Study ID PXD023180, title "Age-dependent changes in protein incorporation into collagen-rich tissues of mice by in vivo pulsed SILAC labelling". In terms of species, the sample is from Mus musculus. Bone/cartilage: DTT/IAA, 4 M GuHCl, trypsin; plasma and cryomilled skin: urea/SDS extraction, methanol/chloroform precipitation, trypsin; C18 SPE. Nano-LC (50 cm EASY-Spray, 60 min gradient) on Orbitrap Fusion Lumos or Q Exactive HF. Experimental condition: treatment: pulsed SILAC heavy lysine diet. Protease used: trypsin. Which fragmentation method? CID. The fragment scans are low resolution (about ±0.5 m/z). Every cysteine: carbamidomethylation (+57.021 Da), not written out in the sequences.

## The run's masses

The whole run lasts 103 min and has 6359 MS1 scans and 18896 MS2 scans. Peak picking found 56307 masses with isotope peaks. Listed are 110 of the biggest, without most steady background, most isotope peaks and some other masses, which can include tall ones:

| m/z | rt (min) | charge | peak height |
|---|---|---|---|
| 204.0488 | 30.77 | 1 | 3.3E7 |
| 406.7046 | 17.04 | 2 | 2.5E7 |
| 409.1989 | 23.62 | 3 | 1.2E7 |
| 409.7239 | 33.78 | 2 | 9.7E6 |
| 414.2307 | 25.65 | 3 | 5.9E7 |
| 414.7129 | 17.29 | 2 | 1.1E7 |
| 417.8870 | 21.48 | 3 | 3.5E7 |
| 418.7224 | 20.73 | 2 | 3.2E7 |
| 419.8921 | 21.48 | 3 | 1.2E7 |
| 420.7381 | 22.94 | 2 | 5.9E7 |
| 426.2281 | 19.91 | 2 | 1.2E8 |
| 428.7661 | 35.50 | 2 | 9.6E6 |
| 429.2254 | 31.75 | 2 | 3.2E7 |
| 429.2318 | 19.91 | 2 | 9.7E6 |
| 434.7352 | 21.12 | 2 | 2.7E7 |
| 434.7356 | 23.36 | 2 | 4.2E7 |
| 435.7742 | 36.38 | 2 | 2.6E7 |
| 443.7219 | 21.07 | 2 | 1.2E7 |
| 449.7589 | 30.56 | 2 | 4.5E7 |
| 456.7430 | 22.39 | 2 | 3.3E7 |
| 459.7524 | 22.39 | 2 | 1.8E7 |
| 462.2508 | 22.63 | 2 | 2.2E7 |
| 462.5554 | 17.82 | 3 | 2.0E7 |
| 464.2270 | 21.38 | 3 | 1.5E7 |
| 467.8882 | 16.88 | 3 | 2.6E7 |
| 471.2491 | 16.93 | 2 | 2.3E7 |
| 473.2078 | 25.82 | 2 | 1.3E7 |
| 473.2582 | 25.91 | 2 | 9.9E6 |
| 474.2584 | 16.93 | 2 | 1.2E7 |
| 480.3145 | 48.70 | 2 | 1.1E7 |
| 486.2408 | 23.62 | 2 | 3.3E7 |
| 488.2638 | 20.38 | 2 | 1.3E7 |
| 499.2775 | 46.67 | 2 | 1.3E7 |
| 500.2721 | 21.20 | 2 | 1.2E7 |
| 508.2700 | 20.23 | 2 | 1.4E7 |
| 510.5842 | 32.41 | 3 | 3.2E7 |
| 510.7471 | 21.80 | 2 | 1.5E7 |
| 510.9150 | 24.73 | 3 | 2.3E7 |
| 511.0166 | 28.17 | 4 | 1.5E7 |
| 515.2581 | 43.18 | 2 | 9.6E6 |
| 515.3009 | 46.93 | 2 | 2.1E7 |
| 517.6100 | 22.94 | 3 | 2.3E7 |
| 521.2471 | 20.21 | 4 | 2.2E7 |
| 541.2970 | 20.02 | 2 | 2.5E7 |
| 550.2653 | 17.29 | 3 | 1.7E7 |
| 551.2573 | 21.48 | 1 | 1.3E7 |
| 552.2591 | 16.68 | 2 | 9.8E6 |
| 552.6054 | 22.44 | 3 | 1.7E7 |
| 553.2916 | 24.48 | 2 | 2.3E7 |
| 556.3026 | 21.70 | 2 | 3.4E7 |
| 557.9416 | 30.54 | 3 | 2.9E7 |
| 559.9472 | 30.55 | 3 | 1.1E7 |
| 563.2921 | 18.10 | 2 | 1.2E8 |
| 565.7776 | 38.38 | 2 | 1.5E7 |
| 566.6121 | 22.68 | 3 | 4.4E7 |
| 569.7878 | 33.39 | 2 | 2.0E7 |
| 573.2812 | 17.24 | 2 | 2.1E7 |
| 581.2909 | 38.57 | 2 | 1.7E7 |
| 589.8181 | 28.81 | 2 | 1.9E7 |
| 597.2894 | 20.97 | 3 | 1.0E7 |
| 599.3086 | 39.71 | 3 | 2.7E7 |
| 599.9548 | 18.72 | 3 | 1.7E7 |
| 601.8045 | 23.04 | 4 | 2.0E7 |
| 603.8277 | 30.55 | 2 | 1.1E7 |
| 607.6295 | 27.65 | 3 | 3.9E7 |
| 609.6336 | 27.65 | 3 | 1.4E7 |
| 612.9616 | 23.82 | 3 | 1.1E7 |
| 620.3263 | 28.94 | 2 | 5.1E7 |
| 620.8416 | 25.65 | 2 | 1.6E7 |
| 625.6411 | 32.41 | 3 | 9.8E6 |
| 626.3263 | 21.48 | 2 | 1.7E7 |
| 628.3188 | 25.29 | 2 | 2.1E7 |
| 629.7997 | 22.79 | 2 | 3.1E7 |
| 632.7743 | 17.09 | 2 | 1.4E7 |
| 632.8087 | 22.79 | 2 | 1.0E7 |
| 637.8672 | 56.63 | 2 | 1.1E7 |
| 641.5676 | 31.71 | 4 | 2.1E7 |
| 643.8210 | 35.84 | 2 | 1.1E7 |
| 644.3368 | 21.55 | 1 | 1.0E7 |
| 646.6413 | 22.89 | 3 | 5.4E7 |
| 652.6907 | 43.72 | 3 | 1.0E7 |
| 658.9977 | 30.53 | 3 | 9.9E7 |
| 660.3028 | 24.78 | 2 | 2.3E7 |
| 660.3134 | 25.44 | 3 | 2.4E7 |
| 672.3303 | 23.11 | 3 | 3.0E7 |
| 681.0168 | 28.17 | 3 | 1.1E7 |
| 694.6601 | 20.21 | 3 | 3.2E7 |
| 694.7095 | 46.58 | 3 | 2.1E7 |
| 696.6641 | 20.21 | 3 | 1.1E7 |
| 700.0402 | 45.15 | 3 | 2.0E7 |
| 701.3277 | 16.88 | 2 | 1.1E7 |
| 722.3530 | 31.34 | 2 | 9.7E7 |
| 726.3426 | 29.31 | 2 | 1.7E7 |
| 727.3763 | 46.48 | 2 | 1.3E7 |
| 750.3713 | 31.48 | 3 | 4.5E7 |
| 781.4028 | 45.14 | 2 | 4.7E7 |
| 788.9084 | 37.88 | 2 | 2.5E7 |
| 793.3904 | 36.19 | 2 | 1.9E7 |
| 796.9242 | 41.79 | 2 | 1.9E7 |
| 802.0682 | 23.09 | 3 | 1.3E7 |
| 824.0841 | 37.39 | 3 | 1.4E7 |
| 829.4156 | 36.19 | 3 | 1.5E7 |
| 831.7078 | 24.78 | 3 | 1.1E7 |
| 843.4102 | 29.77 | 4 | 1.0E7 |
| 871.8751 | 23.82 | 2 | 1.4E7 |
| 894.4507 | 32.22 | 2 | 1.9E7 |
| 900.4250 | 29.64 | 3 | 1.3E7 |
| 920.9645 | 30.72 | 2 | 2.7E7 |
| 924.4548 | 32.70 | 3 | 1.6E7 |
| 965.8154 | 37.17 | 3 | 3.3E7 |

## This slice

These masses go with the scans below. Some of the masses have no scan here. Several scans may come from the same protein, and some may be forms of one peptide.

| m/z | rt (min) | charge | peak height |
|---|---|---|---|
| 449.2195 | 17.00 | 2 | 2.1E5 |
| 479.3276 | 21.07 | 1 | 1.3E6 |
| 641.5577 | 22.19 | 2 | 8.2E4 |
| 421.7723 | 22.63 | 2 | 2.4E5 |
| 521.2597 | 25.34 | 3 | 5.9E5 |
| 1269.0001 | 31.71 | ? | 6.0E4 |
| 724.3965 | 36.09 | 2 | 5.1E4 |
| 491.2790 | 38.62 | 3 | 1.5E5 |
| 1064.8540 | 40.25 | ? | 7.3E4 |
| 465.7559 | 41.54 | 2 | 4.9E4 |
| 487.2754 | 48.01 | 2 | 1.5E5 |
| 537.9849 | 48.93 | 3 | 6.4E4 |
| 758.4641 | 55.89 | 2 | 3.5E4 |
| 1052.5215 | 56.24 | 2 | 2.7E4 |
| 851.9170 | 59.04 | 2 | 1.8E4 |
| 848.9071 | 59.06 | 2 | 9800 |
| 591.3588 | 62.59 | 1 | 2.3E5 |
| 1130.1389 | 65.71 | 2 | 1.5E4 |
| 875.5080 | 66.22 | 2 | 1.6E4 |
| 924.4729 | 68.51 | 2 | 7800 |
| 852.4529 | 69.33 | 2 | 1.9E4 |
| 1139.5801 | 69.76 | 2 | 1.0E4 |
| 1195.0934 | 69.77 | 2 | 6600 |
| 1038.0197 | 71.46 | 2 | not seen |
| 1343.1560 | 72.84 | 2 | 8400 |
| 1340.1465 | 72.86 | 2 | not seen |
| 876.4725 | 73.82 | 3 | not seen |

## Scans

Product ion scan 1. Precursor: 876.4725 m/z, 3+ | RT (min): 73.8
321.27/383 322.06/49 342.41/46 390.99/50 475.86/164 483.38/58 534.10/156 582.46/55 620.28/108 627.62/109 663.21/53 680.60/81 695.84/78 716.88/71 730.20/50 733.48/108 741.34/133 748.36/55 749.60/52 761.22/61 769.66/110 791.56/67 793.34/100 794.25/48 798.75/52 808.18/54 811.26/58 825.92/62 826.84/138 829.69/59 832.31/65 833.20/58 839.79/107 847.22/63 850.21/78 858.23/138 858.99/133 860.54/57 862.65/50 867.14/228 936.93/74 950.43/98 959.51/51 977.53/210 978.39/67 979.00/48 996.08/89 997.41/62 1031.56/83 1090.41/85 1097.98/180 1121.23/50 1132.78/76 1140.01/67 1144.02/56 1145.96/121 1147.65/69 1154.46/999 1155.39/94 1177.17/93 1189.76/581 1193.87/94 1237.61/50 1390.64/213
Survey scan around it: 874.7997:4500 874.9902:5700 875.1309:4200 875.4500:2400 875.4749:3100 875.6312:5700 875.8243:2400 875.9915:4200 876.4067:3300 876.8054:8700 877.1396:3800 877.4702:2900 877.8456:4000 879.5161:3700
Assignment: AFEEAEK[Label:13C(6)]NAPAIIFIDELDAIAPK[Label:13C(6)]
Match probability: 99%
Lower-ranked matches: none found
Fragment ions: 321.27: y(3)+ | 620.28: y(6)+ | 695.84: b(13)++ | 733.48: y(7)+ | 769.66: b(14)++ | 793.34: b(7)-H2O+ | 811.26: b(7)+ | 825.92: b(15)++ | 862.65: y(8)+ | 959.51: y(9)-H2O+ | 977.53: y(9)+ | 1031.56: y(19)-H2O++ | 1090.41: y(10)+ | 1097.98: b(20)++ | 1154.46: b(21)++ | 1189.76: b(22)++ | 1237.61: y(11)+ | 1390.64: b(13)+

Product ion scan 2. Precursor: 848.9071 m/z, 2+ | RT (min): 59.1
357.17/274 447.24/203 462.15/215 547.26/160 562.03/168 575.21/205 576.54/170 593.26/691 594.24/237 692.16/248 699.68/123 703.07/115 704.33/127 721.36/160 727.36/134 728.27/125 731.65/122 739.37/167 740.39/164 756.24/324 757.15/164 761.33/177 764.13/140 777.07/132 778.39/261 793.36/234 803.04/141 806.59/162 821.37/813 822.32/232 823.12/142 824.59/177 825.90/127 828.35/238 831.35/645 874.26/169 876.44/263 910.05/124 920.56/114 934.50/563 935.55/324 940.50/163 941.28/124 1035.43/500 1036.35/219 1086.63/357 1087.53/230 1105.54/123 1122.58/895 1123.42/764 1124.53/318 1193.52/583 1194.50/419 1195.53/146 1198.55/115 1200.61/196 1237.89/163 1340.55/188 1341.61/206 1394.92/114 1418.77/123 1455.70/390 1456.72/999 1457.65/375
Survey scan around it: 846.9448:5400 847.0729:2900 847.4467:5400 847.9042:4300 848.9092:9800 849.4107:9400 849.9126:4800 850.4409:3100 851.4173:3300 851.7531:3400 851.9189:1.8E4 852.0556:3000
Assignment: LQDFASTIEVMEEGK
Match probability: 99%
Lower-ranked matches: none found
Fragment ions: 357.17: b(3)+ | 462.15: y(4)+ | 547.26: a(5)+ | 562.03: y(10)++ | 575.21: b(5)+ or y(5)-H2O+ | 593.26: y(5)+ | 594.24: y(5)+ 13C | 821.37: y(7)+ | 822.32: y(7)+ 13C | 876.44: b(8)+ | 934.50: y(8)+ | 935.55: y(8)+ 13C | 1035.43: y(9)+ | 1036.35: y(9)+ 13C | 1086.63: b(10)-H2O+ | 1105.54: y(10)-NH3+ | 1122.58: y(10)+ | 1123.42: y(10)+ 13C | 1193.52: y(11)+ | 1194.50: y(11)+ 13C | 1340.55: y(12)+ | 1455.70: y(13)+

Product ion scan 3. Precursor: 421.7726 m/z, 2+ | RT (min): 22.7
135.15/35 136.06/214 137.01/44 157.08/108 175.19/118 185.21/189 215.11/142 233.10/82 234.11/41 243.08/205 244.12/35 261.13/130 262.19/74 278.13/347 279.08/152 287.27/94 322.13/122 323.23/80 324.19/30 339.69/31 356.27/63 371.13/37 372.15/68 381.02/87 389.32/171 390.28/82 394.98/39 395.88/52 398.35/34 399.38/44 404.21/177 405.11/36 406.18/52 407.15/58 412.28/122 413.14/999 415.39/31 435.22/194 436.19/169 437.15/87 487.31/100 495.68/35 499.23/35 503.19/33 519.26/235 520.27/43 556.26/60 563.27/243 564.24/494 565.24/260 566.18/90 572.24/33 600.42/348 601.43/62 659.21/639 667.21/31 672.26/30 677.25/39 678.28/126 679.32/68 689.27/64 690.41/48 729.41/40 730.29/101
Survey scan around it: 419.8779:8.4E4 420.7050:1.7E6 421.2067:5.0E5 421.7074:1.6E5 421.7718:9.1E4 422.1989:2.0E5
Assignment: LELAEK[Label:13C(6)]K[Label:13C(6)]
Match probability: 99%
Lower-ranked matches: none found
Fragment ions: 135.15: y(1)-H2O+ | 136.06: y(1)-NH3+ | 215.11: a(2)+ | 243.08: b(2)+ | 287.27: y(2)+ | 356.27: b(3)+ | 398.35: y(3)-H2O+ | 413.14: parent-H2O++ | 487.31: y(4)+ | 556.26: b(5)+ | 600.42: y(5)+ | 601.43: y(5)+ 13C | 729.41: y(6)+

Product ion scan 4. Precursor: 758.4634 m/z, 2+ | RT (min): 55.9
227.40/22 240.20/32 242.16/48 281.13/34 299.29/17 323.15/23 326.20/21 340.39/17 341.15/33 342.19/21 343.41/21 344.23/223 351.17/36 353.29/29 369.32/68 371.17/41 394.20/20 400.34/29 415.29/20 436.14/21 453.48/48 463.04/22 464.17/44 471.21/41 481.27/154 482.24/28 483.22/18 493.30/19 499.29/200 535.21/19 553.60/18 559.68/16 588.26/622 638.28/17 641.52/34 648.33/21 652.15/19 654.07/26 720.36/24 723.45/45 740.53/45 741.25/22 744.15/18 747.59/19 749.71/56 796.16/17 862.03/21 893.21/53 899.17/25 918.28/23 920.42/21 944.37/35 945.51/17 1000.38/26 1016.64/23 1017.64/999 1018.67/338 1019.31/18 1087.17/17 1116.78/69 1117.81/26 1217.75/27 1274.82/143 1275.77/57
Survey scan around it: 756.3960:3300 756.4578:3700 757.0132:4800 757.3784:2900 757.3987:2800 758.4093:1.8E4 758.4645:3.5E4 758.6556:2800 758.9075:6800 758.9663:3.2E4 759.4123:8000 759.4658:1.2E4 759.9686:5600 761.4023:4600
Assignment: LQGTVPSLNLVLQK[Label:13C(6)]
Match probability: 99%
Lower-ranked matches: none found
Fragment ions: 242.16: b(2)+ | 394.20: y(3)+ | 400.34: b(4)+ | 471.21: a(5)+ | 481.27: b(5)-H2O+ | 499.29: b(5)+ | 720.36: y(6)+ | 1017.64: y(9)+ | 1018.67: y(9)+ 13C | 1116.78: y(10)+ | 1117.81: y(10)+ 13C | 1274.82: y(12)+ | 1275.77: y(12)+ 13C

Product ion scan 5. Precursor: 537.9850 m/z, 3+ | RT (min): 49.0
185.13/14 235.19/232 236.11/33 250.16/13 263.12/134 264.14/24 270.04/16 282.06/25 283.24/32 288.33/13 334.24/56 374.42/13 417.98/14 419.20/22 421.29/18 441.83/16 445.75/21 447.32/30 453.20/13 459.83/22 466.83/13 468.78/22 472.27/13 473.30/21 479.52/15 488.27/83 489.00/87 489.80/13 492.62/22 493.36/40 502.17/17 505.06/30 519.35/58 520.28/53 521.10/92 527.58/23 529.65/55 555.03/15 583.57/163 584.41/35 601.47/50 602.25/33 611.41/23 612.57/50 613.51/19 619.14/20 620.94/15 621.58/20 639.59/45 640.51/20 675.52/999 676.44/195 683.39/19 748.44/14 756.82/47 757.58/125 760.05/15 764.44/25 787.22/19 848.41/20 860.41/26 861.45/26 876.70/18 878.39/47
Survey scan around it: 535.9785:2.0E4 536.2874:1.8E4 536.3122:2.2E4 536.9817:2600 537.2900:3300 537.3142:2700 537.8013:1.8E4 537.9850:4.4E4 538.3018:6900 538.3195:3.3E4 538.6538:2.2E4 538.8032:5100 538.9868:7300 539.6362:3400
Assignment: VYALPEDLVEVK[Label:13C(6)]PK[Label:13C(6)]
Match probability: 75%
Lower-ranked matches: none found
Fragment ions: 235.19: a(2)+ | 263.12: b(2)+ | 334.24: b(3)+ | 447.32: b(4)+ | 583.57: y(10)++ | 612.57: y(5)+ | 613.51: y(5)+ 13C | 675.52: y(12)++

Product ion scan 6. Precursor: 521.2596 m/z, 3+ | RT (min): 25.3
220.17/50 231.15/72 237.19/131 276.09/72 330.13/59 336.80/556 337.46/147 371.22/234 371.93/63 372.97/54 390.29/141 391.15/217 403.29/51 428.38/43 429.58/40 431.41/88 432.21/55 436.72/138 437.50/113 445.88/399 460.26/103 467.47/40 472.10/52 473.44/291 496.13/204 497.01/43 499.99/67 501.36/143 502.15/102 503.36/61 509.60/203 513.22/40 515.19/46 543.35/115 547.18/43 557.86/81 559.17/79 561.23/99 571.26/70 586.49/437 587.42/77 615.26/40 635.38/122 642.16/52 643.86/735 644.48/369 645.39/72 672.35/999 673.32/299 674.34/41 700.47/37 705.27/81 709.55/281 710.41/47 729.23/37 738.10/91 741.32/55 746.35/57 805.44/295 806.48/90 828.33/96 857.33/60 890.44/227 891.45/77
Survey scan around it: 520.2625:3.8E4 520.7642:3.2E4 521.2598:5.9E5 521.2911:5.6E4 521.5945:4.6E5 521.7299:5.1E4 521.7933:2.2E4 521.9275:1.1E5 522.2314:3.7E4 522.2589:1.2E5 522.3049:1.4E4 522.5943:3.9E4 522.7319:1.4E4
Assignment: ITDVIMAFQAMCR[Label:13C(6)]
Match probability: 40%
Lower-ranked matches: none found
Fragment ions: 330.13: b(3)+ | 337.46: b(6)++ | 472.10: y(3)+ | 501.36: b(9)-H2O++ | 543.35: y(4)+

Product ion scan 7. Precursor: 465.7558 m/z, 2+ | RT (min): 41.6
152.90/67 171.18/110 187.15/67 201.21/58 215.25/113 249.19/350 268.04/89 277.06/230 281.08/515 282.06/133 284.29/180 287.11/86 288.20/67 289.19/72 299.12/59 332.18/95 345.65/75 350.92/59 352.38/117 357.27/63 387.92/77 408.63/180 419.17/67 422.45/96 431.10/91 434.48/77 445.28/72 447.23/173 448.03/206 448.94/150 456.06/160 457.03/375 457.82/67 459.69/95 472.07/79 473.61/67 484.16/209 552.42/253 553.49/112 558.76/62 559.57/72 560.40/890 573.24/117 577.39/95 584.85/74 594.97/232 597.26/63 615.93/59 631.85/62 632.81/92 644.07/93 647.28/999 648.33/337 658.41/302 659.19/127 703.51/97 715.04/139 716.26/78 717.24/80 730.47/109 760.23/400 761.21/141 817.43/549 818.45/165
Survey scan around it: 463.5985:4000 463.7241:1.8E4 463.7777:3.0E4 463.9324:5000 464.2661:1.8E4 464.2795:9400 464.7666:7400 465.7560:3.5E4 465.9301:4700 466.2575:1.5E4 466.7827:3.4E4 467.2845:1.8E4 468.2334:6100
Assignment: LGIYEAMK[Label:13C(6)]
Match probability: 98%
Lower-ranked matches: none found
Fragment ions: 171.18: b(2)+ | 284.29: y(2)+ or b(3)+ | 419.17: a(4)+ | 447.23: b(4)+ | 457.03: parent-H2O++ | 484.16: y(4)+ | 647.28: y(5)+ | 648.33: y(5)+ 13C | 760.23: y(6)+ | 761.21: y(6)+ 13C | 817.43: y(7)+ | 818.45: y(7)+ 13C

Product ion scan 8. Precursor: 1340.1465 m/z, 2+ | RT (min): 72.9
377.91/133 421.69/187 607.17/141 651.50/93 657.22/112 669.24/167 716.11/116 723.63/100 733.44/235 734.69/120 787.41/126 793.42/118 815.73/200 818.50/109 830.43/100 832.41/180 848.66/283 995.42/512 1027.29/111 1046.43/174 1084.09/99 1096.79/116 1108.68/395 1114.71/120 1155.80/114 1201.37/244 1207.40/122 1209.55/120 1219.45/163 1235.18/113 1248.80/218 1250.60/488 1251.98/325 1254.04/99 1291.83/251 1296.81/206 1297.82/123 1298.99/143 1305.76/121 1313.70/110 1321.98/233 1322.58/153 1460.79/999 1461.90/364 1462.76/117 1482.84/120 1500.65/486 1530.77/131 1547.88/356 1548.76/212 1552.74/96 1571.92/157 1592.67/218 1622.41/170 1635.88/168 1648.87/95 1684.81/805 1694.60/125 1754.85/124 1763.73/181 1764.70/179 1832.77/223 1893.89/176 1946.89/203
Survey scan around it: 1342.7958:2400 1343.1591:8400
Assignment: SSSLSDPLEESSPIAAIFDTENLEK
Match probability: 99%
Lower-ranked matches: none found
Fragment ions: 657.22: b(7)-NH3+ | 733.44: y(6)+ | 787.41: b(8)+ | 830.43: y(7)-H2O+ | 995.42: y(8)+ | 1108.68: y(9)+ | 1209.55: y(22)++ | 1219.45: b(12)+ | 1250.60: y(11)+ | 1296.81: y(24)++ | 1460.79: y(13)+ | 1461.90: y(13)+ 13C | 1500.65: b(15)+ | 1530.77: y(14)-NH3+ | 1547.88: y(14)+ | 1548.76: y(14)+ 13C | 1684.81: b(17)+ | 1763.73: y(16)+ | 1764.70: y(16)+ 13C | 1946.89: b(19)+

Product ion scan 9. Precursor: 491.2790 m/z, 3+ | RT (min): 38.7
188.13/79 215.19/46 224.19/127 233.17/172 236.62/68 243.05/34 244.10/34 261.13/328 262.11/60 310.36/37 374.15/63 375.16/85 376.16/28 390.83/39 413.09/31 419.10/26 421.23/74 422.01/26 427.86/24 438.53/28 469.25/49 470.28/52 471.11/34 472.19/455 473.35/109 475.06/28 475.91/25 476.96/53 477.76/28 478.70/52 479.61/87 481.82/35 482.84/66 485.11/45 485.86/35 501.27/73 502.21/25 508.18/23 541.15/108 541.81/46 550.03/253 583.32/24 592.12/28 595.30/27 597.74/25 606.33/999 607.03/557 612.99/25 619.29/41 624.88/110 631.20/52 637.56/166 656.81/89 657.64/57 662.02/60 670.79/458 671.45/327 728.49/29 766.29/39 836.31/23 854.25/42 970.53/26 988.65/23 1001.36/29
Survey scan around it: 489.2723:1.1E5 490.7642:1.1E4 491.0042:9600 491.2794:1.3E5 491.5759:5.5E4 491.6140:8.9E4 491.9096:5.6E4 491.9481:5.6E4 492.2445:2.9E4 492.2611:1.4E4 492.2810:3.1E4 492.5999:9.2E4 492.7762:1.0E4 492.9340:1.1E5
Assignment: MEIQEIQLK[Label:13C(6)]EAK[Label:13C(6)]
Match probability: 80%
Lower-ranked matches: MELQEIQLK[Label:13C(6)]EAK[Label:13C(6)] - 15%
Mass alone cannot separate the I and L versions.
Fragment ions under the best match: 224.19: y(2)+ | 233.17: a(2)+ | 243.05: b(2)-H2O+ | 261.13: b(2)+ | 374.15: b(3)+ | 485.86: y(8)++ | 541.15: y(9)-H2O++ or y(9)-NH3++ | 550.03: y(9)++ | 606.33: y(10)++ | 624.88: b(10)++ | 631.20: b(5)+ | 670.79: y(11)++ | 728.49: y(6)+ | 970.53: y(8)+

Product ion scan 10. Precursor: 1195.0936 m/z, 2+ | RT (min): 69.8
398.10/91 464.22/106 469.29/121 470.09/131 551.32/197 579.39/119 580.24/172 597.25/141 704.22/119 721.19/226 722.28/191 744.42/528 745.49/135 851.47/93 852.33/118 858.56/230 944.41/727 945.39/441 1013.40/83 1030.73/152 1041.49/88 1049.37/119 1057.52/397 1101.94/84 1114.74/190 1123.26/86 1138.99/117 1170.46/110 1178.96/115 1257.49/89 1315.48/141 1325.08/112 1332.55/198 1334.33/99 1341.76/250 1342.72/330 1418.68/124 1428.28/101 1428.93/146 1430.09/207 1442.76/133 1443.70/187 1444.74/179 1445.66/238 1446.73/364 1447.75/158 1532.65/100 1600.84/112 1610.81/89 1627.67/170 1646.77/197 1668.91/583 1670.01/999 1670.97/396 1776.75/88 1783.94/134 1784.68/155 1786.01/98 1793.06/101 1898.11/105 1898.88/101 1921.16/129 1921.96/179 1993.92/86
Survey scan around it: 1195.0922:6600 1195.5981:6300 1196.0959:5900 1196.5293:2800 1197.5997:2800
Assignment: AVTGYNDPETGNIISLFQAMNK[Label:13C(6)]
Match probability: 99%
Lower-ranked matches: none found
Fragment ions: 398.10: y(3)+ | 464.22: a(5)+ | 469.29: y(4)+ | 579.39: y(5)-H2O+ | 580.24: y(5)-NH3+ | 597.25: y(5)+ | 704.22: b(7)-NH3+ | 721.19: b(7)+ | 744.42: y(6)+ | 745.49: y(6)+ 13C | 944.41: y(8)+ | 945.39: y(8)+ 13C | 1057.52: y(9)+ | 1170.46: y(10)+ | 1315.48: b(13)-NH3+ | 1332.55: b(13)+ | 1341.76: y(12)+ | 1442.76: y(13)+ | 1445.66: b(14)+ | 1532.65: b(15)+ | 1627.67: b(16)-H2O+ | 1668.91: y(15)+ | 1783.94: y(16)+ | 1793.06: b(17)+ | 1898.11: y(17)+

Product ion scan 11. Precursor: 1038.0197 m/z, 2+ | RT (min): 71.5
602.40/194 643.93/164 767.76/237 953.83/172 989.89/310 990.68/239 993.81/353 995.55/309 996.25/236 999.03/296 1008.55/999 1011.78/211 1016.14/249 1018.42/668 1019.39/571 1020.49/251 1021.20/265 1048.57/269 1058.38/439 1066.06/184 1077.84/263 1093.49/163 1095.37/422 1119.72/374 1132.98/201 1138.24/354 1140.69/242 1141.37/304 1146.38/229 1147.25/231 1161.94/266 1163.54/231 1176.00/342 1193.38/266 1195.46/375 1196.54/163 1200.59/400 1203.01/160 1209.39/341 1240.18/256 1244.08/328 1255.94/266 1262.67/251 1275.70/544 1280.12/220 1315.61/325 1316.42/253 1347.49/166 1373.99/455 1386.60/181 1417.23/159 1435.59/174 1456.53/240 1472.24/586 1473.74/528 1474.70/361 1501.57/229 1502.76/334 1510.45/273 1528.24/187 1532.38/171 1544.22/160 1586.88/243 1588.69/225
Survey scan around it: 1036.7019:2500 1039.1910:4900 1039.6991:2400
Assignment: DM[Oxidation]IILPEMVGSMVGVYNGK[Label:13C(6)]
Match probability: 30%
Lower-ranked matches: none found
Fragment ions: 602.40: b(5)+ | 1058.38: b(9)+ | 1315.61: b(12)-H2O+ | 1316.42: b(12)-H2O+ 13C | 1473.74: y(14)+ | 1474.70: y(14)+ 13C | 1586.88: y(15)+ | 1588.69: b(15)+

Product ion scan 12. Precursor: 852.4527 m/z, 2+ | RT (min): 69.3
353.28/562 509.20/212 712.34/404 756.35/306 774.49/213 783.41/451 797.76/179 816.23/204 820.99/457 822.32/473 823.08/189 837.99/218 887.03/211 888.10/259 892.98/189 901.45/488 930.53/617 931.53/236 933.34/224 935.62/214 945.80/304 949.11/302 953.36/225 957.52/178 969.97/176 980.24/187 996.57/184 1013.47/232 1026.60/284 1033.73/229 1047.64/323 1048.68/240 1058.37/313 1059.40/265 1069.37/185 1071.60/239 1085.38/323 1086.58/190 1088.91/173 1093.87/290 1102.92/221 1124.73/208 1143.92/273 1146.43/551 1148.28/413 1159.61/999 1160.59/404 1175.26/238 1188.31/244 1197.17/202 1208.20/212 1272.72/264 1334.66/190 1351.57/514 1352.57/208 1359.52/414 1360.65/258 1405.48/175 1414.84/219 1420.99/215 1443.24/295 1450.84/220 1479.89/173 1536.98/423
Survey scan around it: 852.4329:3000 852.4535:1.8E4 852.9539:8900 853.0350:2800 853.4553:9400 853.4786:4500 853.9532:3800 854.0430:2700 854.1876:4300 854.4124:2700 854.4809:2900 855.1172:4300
Assignment: SGSLSLTQFADMISLK[Label:13C(6)]
Match probability: 99%
Lower-ranked matches: none found
Fragment ions: 353.28: y(3)+ | 712.34: y(6)+ | 756.35: b(8)-H2O+ | 774.49: b(8)+ | 783.41: y(7)+ | 930.53: y(8)+ | 931.53: y(8)+ 13C | 1058.37: y(9)+ | 1059.40: y(9)+ 13C | 1159.61: y(10)+ | 1160.59: y(10)+ 13C | 1272.72: y(11)+ | 1334.66: b(13)-NH3+ | 1351.57: b(13)+ | 1352.57: b(13)+ 13C | 1359.52: y(12)+ | 1360.65: y(12)+ 13C

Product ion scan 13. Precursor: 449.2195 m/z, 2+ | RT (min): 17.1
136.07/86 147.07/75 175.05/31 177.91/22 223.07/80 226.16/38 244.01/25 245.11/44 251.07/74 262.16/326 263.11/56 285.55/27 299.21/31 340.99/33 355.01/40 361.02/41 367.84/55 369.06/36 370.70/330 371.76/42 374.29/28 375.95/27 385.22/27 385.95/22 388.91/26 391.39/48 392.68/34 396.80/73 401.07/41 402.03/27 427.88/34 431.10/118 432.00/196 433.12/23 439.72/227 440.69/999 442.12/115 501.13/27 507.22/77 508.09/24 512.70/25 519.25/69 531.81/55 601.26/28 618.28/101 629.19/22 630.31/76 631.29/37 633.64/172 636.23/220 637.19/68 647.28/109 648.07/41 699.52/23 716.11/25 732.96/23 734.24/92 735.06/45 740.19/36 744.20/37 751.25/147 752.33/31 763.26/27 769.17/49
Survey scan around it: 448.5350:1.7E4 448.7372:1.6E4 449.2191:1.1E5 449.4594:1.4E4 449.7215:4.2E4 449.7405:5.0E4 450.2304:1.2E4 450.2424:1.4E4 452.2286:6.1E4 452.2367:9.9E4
Assignment: YSQKEDK
Match probability: 99%
Lower-ranked matches: none found
Fragment ions: 147.07: y(1)+ | 223.07: a(2)+ | 251.07: b(2)+ | 262.16: y(2)+ | 361.02: b(3)-H2O+ | 507.22: b(4)+ | 508.09: b(4)+ 13C | 519.25: y(4)+ | 618.28: b(5)-H2O+ | 630.31: y(5)-NH3+ | 631.29: y(5)-NH3+ 13C | 636.23: b(5)+ | 637.19: b(5)+ 13C | 647.28: y(5)+ | 734.24: y(6)+ or b(6)-NH3+ | 751.25: b(6)+ | 752.33: b(6)+ 13C

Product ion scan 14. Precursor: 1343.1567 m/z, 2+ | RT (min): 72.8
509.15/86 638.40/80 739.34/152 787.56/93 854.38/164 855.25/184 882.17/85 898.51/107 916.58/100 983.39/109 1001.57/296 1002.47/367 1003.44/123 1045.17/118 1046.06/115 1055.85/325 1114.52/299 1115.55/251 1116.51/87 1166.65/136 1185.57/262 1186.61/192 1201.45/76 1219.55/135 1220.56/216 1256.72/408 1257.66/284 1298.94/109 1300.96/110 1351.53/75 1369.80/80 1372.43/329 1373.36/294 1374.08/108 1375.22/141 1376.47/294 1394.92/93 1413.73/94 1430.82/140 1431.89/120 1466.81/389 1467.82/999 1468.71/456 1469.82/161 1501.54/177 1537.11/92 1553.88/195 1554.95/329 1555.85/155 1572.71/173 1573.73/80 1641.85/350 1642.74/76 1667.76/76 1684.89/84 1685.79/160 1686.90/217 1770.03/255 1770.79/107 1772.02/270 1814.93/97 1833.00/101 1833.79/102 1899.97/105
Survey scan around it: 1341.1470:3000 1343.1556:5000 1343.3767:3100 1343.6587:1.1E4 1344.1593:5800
Compared with scan 8, this peptide measures about 6.02 Da heavier. Recurring here: scan 8's b(8)+, b(12)+ and b(17)+. Shifted by that mass: scan 8's y(6)+ to 739.34, y(8)+ to 1001.57, y(11)+ to 1256.72, y(13)+ to 1466.81, y(14)+ to 1553.88.
Assignment: SSSLSDPLEESSPIAAIFDTENLEK[Label:13C(6)]
Match probability: 99%
Lower-ranked matches: none found
Fragment ions: 638.40: y(5)+ | 739.34: y(6)+ | 787.56: b(8)+ | 854.38: y(7)+ | 898.51: b(9)-H2O+ | 916.58: b(9)+ | 1001.57: y(8)+ | 1114.52: b(11)-H2O+ | 1115.55: b(11)-H2O+ 13C | 1185.57: y(10)+ | 1186.61: y(10)+ 13C | 1201.45: b(12)-H2O+ | 1219.55: b(12)+ | 1256.72: y(11)+ | 1257.66: y(11)+ 13C | 1369.80: y(12)+ | 1466.81: y(13)+ | 1553.88: y(14)+ | 1667.76: b(17)-NH3+ | 1684.89: b(17)+ | 1770.03: y(16)+

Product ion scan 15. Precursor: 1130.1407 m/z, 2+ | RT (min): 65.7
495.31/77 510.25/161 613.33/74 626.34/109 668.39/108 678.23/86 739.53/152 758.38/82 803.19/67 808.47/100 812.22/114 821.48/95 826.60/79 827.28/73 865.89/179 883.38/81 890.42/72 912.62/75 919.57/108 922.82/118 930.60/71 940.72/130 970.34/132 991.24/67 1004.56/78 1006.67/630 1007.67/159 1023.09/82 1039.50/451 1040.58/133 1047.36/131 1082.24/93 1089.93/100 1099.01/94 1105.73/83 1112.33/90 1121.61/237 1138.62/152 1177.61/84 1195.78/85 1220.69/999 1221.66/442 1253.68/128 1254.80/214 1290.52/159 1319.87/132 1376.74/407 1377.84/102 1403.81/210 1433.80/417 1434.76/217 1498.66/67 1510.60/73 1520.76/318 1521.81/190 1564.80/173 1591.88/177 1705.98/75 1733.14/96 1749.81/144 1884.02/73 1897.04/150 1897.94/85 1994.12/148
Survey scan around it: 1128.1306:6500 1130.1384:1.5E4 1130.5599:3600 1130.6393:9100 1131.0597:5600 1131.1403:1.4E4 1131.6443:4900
Assignment: LLEAQLASGGVVDPVNSVFLPK[Label:13C(6)]
Match probability: 90%
Lower-ranked matches: none found
Fragment ions: 510.25: y(4)+ | 668.39: b(6)+ | 739.53: b(7)+ | 808.47: b(8)-H2O+ | 826.60: b(8)+ | 883.38: b(9)+ | 912.62: a(10)+ | 940.72: b(10)+ | 1006.67: y(9)+ | 1007.67: y(9)+ 13C | 1039.50: b(11)+ | 1040.58: b(11)+ 13C | 1138.62: b(12)+ | 1220.69: y(11)+ | 1221.66: y(11)+ 13C | 1253.68: b(13)+ | 1319.87: y(12)+ | 1376.74: y(13)+ | 1377.84: y(13)+ 13C | 1433.80: y(14)+ | 1434.76: y(14)+ 13C | 1520.76: y(15)+ | 1521.81: y(15)+ 13C | 1591.88: y(16)+ | 1749.81: b(18)+ | 1897.04: b(19)+ | 1897.94: b(19)+ 13C

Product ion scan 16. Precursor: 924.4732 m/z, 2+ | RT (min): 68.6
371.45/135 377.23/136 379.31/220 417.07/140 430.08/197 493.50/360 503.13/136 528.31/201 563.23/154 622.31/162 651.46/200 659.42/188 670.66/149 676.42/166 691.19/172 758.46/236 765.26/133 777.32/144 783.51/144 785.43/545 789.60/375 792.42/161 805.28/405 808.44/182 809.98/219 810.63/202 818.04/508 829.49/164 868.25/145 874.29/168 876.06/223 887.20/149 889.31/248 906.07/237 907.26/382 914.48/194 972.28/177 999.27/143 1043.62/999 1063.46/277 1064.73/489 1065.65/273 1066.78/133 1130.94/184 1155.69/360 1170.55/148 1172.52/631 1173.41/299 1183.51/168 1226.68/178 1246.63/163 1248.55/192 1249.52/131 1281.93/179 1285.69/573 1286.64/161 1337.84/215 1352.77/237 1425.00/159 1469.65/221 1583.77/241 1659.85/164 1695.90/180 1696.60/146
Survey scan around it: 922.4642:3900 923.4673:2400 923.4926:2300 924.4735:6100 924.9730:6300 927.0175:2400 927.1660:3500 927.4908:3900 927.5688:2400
Assignment: SAIYQLEEEYENLLK[Label:13C(6)]
Match probability: 99%
Lower-ranked matches: none found
Fragment ions: 379.31: y(3)+ | 493.50: y(4)+ | 563.23: b(5)+ | 622.31: y(5)+ | 659.42: b(6)-NH3+ | 676.42: b(6)+ | 785.43: y(6)+ | 805.28: b(7)+ | 914.48: y(7)+ | 1043.62: y(8)+ | 1063.46: b(9)+ | 1172.52: y(9)+ | 1173.41: y(9)+ 13C | 1226.68: b(10)+ | 1285.69: y(10)+ | 1286.64: y(10)+ 13C | 1469.65: b(12)+ | 1695.90: b(14)+

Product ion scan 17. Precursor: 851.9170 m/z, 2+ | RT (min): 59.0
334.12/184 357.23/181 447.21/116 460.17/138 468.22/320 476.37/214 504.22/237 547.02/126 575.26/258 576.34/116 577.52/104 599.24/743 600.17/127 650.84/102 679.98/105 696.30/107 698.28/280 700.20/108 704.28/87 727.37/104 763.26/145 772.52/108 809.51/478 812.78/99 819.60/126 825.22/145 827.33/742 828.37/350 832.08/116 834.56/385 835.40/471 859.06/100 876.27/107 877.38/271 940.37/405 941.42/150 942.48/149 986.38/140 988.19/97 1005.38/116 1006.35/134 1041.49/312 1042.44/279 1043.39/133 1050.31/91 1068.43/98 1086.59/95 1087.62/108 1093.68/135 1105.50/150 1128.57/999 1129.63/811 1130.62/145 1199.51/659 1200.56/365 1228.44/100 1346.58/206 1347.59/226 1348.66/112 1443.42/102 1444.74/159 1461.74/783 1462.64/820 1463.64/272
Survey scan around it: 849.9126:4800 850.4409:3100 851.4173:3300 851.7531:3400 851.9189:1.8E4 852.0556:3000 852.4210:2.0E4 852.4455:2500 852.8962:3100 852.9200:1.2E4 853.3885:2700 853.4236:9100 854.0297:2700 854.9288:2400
Against scan 2, this peptide measures about 6.02 Da heavier. Shared peaks include that scan's b(3)+ and b(8)+. Shifted by that mass: that scan's y(4)+ to 468.22, y(5)+ to 599.24, y(7)+ to 827.33, y(8)+ to 940.37, y(9)+ to 1041.49.
Assignment: LQDFASTIEVMEEGK[Label:13C(6)]
Match probability: 99%
Lower-ranked matches: none found
Fragment ions: 357.23: b(3)+ | 468.22: y(4)+ | 504.22: b(4)+ | 575.26: b(5)+ | 576.34: b(5)+ 13C | 599.24: y(5)+ | 600.17: y(5)+ 13C | 698.28: y(6)+ | 763.26: b(7)+ | 827.33: y(7)+ | 828.37: y(7)+ 13C | 876.27: b(8)+ | 940.37: y(8)+ | 941.42: y(8)+ 13C | 1005.38: b(9)+ | 1041.49: y(9)+ | 1086.59: b(10)-H2O+ | 1128.57: y(10)+ | 1129.63: y(10)+ 13C | 1199.51: y(11)+ | 1200.56: y(11)+ 13C | 1346.58: y(12)+ | 1347.59: b(12)-NH3+ | 1348.66: b(12)-NH3+ 13C | 1461.74: y(13)+ | 1462.64: y(13)+ 13C

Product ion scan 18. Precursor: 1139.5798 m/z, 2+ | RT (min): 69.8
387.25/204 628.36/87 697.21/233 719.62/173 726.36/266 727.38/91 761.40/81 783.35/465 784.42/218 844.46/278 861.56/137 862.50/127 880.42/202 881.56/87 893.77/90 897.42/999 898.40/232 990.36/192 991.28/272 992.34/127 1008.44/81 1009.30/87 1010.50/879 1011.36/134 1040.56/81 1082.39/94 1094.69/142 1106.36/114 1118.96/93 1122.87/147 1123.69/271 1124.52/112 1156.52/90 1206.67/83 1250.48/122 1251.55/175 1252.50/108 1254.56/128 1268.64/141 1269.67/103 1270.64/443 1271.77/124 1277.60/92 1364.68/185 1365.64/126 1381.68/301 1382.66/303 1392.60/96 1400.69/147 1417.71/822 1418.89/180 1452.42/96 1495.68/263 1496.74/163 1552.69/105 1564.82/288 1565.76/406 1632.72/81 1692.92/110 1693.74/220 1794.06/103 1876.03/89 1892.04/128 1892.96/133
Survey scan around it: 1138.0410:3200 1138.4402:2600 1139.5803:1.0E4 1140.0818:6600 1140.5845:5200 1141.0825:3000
Assignment: AVANETGAFFFLINGPEIM[Oxidation]SK[Label:13C(6)]
Match probability: 95%
Lower-ranked matches: none found
Fragment ions: 387.25: y(3)+ | 697.21: b(8)-NH3+ | 726.36: y(6)+ | 727.38: y(6)+ 13C | 783.35: y(7)+ | 784.42: y(7)+ 13C | 844.46: b(9)-NH3+ | 880.42: y(8)-NH3+ | 881.56: y(8)-NH3+ 13C | 897.42: y(8)+ | 898.40: y(8)+ 13C | 990.36: b(10)-H2O+ | 1008.44: b(10)+ | 1010.50: y(9)+ | 1011.36: y(9)+ 13C | 1123.69: y(10)+ | 1124.52: y(10)+ 13C | 1251.55: b(12)-NH3+ | 1252.50: b(12)-NH3+ 13C | 1268.64: b(12)+ | 1269.67: b(12)+ 13C | 1270.64: y(11)+ | 1271.77: y(11)+ 13C | 1364.68: b(13)-NH3+ | 1365.64: b(13)-NH3+ 13C | 1381.68: b(13)+ | 1382.66: b(13)+ 13C | 1400.69: y(12)-NH3+ | 1417.71: y(12)+ | 1418.89: y(12)+ 13C | 1495.68: b(14)+ | 1496.74: b(14)+ 13C | 1552.69: b(15)+ | 1564.82: y(13)+ | 1632.72: b(16)-NH3+ | 1692.92: y(15)+ | 1892.04: b(18)+ | 1892.96: b(18)+ 13C

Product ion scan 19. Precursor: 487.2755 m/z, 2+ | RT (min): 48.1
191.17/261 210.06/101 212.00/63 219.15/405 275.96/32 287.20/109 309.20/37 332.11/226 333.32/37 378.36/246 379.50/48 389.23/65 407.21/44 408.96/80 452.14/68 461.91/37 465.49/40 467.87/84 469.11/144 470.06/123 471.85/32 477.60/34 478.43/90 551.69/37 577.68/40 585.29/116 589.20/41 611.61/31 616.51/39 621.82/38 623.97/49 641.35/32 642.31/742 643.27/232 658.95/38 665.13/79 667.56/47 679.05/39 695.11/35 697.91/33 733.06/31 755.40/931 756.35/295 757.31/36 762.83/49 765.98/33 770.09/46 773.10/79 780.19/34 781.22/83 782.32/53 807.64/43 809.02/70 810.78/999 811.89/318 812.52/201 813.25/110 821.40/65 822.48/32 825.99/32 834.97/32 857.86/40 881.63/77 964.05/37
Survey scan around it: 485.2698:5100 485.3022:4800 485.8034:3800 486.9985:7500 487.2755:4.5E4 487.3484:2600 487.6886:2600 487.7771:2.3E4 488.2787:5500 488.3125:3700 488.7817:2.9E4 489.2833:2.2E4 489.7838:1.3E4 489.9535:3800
Assignment: AFIGFEGVK[Label:13C(6)]
Match probability: 99%
Lower-ranked matches: none found
Fragment ions: 191.17: a(2)+ | 219.15: b(2)+ | 309.20: y(3)+ | 332.11: b(3)+ | 378.36: y(7)++ | 389.23: b(4)+ | 478.43: parent-H2O++ | 585.29: y(5)+ | 642.31: y(6)+ | 643.27: y(6)+ 13C | 755.40: y(7)+ | 756.35: y(7)+ 13C | 821.40: b(8)+ | 822.48: b(8)+ 13C

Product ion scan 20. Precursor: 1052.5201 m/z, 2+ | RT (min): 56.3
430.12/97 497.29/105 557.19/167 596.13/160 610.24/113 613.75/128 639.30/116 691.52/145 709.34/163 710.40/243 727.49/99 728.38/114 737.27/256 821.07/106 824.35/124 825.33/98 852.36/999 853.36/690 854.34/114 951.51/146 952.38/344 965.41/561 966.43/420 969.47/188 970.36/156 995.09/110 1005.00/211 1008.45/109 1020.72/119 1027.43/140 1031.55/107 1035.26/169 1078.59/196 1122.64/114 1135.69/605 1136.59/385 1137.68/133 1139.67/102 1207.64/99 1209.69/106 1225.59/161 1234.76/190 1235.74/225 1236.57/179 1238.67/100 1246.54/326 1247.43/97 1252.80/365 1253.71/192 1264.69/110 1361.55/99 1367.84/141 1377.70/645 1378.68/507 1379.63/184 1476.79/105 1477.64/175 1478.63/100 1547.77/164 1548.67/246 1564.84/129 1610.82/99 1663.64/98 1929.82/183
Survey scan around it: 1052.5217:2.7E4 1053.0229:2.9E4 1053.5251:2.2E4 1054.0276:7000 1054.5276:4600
Assignment: LSLQDAVNQGLIDQDM[Oxidation]ATR
Match probability: 99%
Lower-ranked matches: none found
Fragment ions: 557.19: b(5)+ | 610.24: b(6)-H2O+ | 709.34: b(7)-H2O+ | 710.40: b(7)-NH3+ | 727.49: b(7)+ | 737.27: y(6)+ | 824.35: b(8)-NH3+ | 852.36: y(7)+ | 853.36: y(7)+ 13C | 951.51: b(9)-H2O+ | 952.38: y(17)++ | 965.41: y(8)+ | 966.43: y(8)+ 13C | 969.47: b(9)+ | 1008.45: b(10)-H2O+ | 1078.59: y(9)+ | 1122.64: b(11)-NH3+ | 1135.69: y(10)+ | 1136.59: y(10)+ 13C | 1139.67: b(11)+ | 1234.76: b(12)-H2O+ | 1235.74: b(12)-NH3+ | 1236.57: b(12)-NH3+ 13C | 1246.54: y(11)-NH3+ | 1247.43: y(11)-NH3+ 13C | 1252.80: b(12)+ | 1253.71: b(12)+ 13C | 1367.84: b(13)+ | 1377.70: y(12)+ | 1378.68: y(12)+ 13C | 1476.79: y(13)+ | 1477.64: b(14)-H2O+ | 1478.63: b(14)-H2O+ 13C | 1547.77: y(14)+ | 1610.82: b(15)+ | 1929.82: b(18)+

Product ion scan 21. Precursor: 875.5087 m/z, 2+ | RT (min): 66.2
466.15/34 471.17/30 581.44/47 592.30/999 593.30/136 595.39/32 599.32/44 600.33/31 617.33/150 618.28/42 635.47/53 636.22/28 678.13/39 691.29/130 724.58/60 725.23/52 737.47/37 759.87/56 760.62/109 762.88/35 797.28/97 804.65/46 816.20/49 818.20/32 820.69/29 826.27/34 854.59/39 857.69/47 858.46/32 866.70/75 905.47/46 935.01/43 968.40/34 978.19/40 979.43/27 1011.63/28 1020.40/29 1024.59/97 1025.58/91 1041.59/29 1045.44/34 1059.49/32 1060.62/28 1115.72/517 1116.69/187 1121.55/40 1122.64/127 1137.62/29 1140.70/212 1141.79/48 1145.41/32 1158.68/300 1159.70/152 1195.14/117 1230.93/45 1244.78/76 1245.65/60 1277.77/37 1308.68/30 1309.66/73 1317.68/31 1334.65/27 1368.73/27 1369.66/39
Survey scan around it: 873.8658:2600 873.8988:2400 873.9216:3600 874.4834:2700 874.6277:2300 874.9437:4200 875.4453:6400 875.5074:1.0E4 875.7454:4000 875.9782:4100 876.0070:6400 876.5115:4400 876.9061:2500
Assignment: GSLTFEPLTLVPIQTK[Label:13C(6)]
Match probability: 90%
Lower-ranked matches: none found
Fragment ions: 592.30: y(5)+ | 593.30: y(5)+ 13C | 617.33: b(6)-H2O+ | 618.28: b(6)-H2O+ 13C | 635.47: b(6)+ | 691.29: y(6)+ | 804.65: y(7)+ | 905.47: y(8)+ | 1041.59: b(10)-H2O+ | 1059.49: b(10)+ | 1115.72: y(10)+ | 1116.69: y(10)+ 13C | 1140.70: b(11)-H2O+ | 1141.79: b(11)-H2O+ 13C | 1158.68: b(11)+ | 1159.70: b(11)+ 13C | 1244.78: y(11)+ | 1245.65: y(11)+ 13C | 1368.73: b(13)+

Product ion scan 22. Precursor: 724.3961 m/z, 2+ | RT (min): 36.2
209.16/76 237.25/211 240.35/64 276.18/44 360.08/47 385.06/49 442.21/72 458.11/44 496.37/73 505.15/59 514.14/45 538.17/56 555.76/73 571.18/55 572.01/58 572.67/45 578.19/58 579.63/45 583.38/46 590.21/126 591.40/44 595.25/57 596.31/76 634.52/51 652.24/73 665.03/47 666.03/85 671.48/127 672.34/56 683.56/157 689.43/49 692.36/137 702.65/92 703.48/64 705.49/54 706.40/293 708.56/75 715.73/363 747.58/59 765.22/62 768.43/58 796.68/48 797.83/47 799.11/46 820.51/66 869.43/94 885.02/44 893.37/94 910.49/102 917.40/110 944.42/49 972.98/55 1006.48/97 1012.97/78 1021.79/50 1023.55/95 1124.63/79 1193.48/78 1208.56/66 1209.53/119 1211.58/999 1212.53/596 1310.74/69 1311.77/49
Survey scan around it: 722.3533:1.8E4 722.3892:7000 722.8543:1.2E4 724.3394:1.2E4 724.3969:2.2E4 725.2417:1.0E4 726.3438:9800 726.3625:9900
Assignment: HVSTLNIQLSDSK[Label:13C(6)]
Match probability: 99%
Lower-ranked matches: none found
Fragment ions: 209.16: a(2)+ | 237.25: b(2)+ | 240.35: y(2)+ | 442.21: y(4)+ | 652.24: b(6)+ | 683.56: y(6)+ | 715.73: parent-H2O++ | 765.22: b(7)+ | 893.37: b(8)+ or y(8)-NH3+ | 910.49: y(8)+ | 1006.48: b(9)+ | 1023.55: y(9)+ | 1124.63: y(10)+ | 1208.56: b(11)+ | 1211.58: y(11)+ | 1212.53: y(11)+ 13C | 1310.74: y(12)+ | 1311.77: y(12)+ 13C

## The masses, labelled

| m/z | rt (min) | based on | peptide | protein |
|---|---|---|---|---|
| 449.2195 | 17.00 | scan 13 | YSQKEDK | Tpm1 (or a close relative) |
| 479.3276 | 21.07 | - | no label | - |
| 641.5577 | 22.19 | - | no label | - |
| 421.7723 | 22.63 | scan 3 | LELAEK[Label:13C(6)]K[Label:13C(6)] | Tpm1 (or a close relative) |
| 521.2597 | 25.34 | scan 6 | ITDVIMAFQAMCR[Label:13C(6)] (only a guess) | Myh11, if the peptide is right |
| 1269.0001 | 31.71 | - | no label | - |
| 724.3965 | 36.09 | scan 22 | HVSTLNIQLSDSK[Label:13C(6)] | Myh11 |
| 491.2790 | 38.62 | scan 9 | MEIQEIQLK[Label:13C(6)]EAK[Label:13C(6)] (I or L uncertain) | Tpm1 (or a close relative) |
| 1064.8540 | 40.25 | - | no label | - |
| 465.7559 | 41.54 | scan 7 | LGIYEAMK[Label:13C(6)] | Dsp |
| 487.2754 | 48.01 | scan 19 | AFIGFEGVK[Label:13C(6)] | Dsp |
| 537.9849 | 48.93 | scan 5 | VYALPEDLVEVK[Label:13C(6)]PK[Label:13C(6)] (uncertain) | Pls3, if the peptide is right |
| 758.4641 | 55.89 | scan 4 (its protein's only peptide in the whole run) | LQGTVPSLNLVLQK[Label:13C(6)] | Ccl27 (rests on one peptide) |
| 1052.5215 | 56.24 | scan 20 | LSLQDAVNQGLIDQDM[Oxidation]ATR | Dsp |
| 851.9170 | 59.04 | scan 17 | LQDFASTIEVMEEGK[Label:13C(6)] | Myh11 |
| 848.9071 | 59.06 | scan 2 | LQDFASTIEVMEEGK | Myh11 |
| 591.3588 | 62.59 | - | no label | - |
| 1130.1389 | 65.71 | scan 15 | LLEAQLASGGVVDPVNSVFLPK[Label:13C(6)] | Dsp |
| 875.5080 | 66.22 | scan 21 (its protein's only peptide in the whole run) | GSLTFEPLTLVPIQTK[Label:13C(6)] | Xpnpep1 (rests on one peptide) |
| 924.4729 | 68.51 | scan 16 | SAIYQLEEEYENLLK[Label:13C(6)] | Dsp |
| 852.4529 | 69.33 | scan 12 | SGSLSLTQFADMISLK[Label:13C(6)] | Dsp |
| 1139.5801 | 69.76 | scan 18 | AVANETGAFFFLINGPEIM[Oxidation]SK[Label:13C(6)] | Vcp |
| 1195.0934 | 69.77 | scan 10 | AVTGYNDPETGNIISLFQAMNK[Label:13C(6)] | Dsp |
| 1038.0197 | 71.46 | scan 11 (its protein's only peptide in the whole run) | DM[Oxidation]IILPEMVGSMVGVYNGK[Label:13C(6)] (only a guess) | Rps15, if the peptide is right (rests on one peptide) |
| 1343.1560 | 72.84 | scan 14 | SSSLSDPLEESSPIAAIFDTENLEK[Label:13C(6)] | Dsp |
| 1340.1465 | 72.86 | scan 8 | SSSLSDPLEESSPIAAIFDTENLEK | Dsp |
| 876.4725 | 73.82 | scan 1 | AFEEAEK[Label:13C(6)]NAPAIIFIDELDAIAPK[Label:13C(6)] | Vcp |

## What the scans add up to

- Scans 1 and 18: 2 peptides of Transitional endoplasmic reticulum ATPase (Vcp, Q01853). These scans cover residues 257-277 and 289-312 of its 806 residues.
- Scans 2, 17 and 22: 2 peptides of Myosin-11 (Myh11, O08638). These scans cover residues 1365-1377 and 1380-1394 of its 1972 residues. Scan 6 may belong here too.
- Scans 3, 9 and 13: 3 peptides of Tropomyosin alpha-1 chain (Tpm1, P58771). These scans cover residues 71-77, 141-152 and 214-220 of its 284 residues. Each could also come from a close relative.
- Scans 7, 8, 10, 12, 14, 15, 16, 19 and 20: 8 peptides of Desmoplakin (Dsp, E9Q557). These scans cover residues 258-272, 2136-2157, 2284-2291, 2347-2368, 2561-2576, 2618-2642, 2681-2699 and 2706-2714 of its 2883 residues.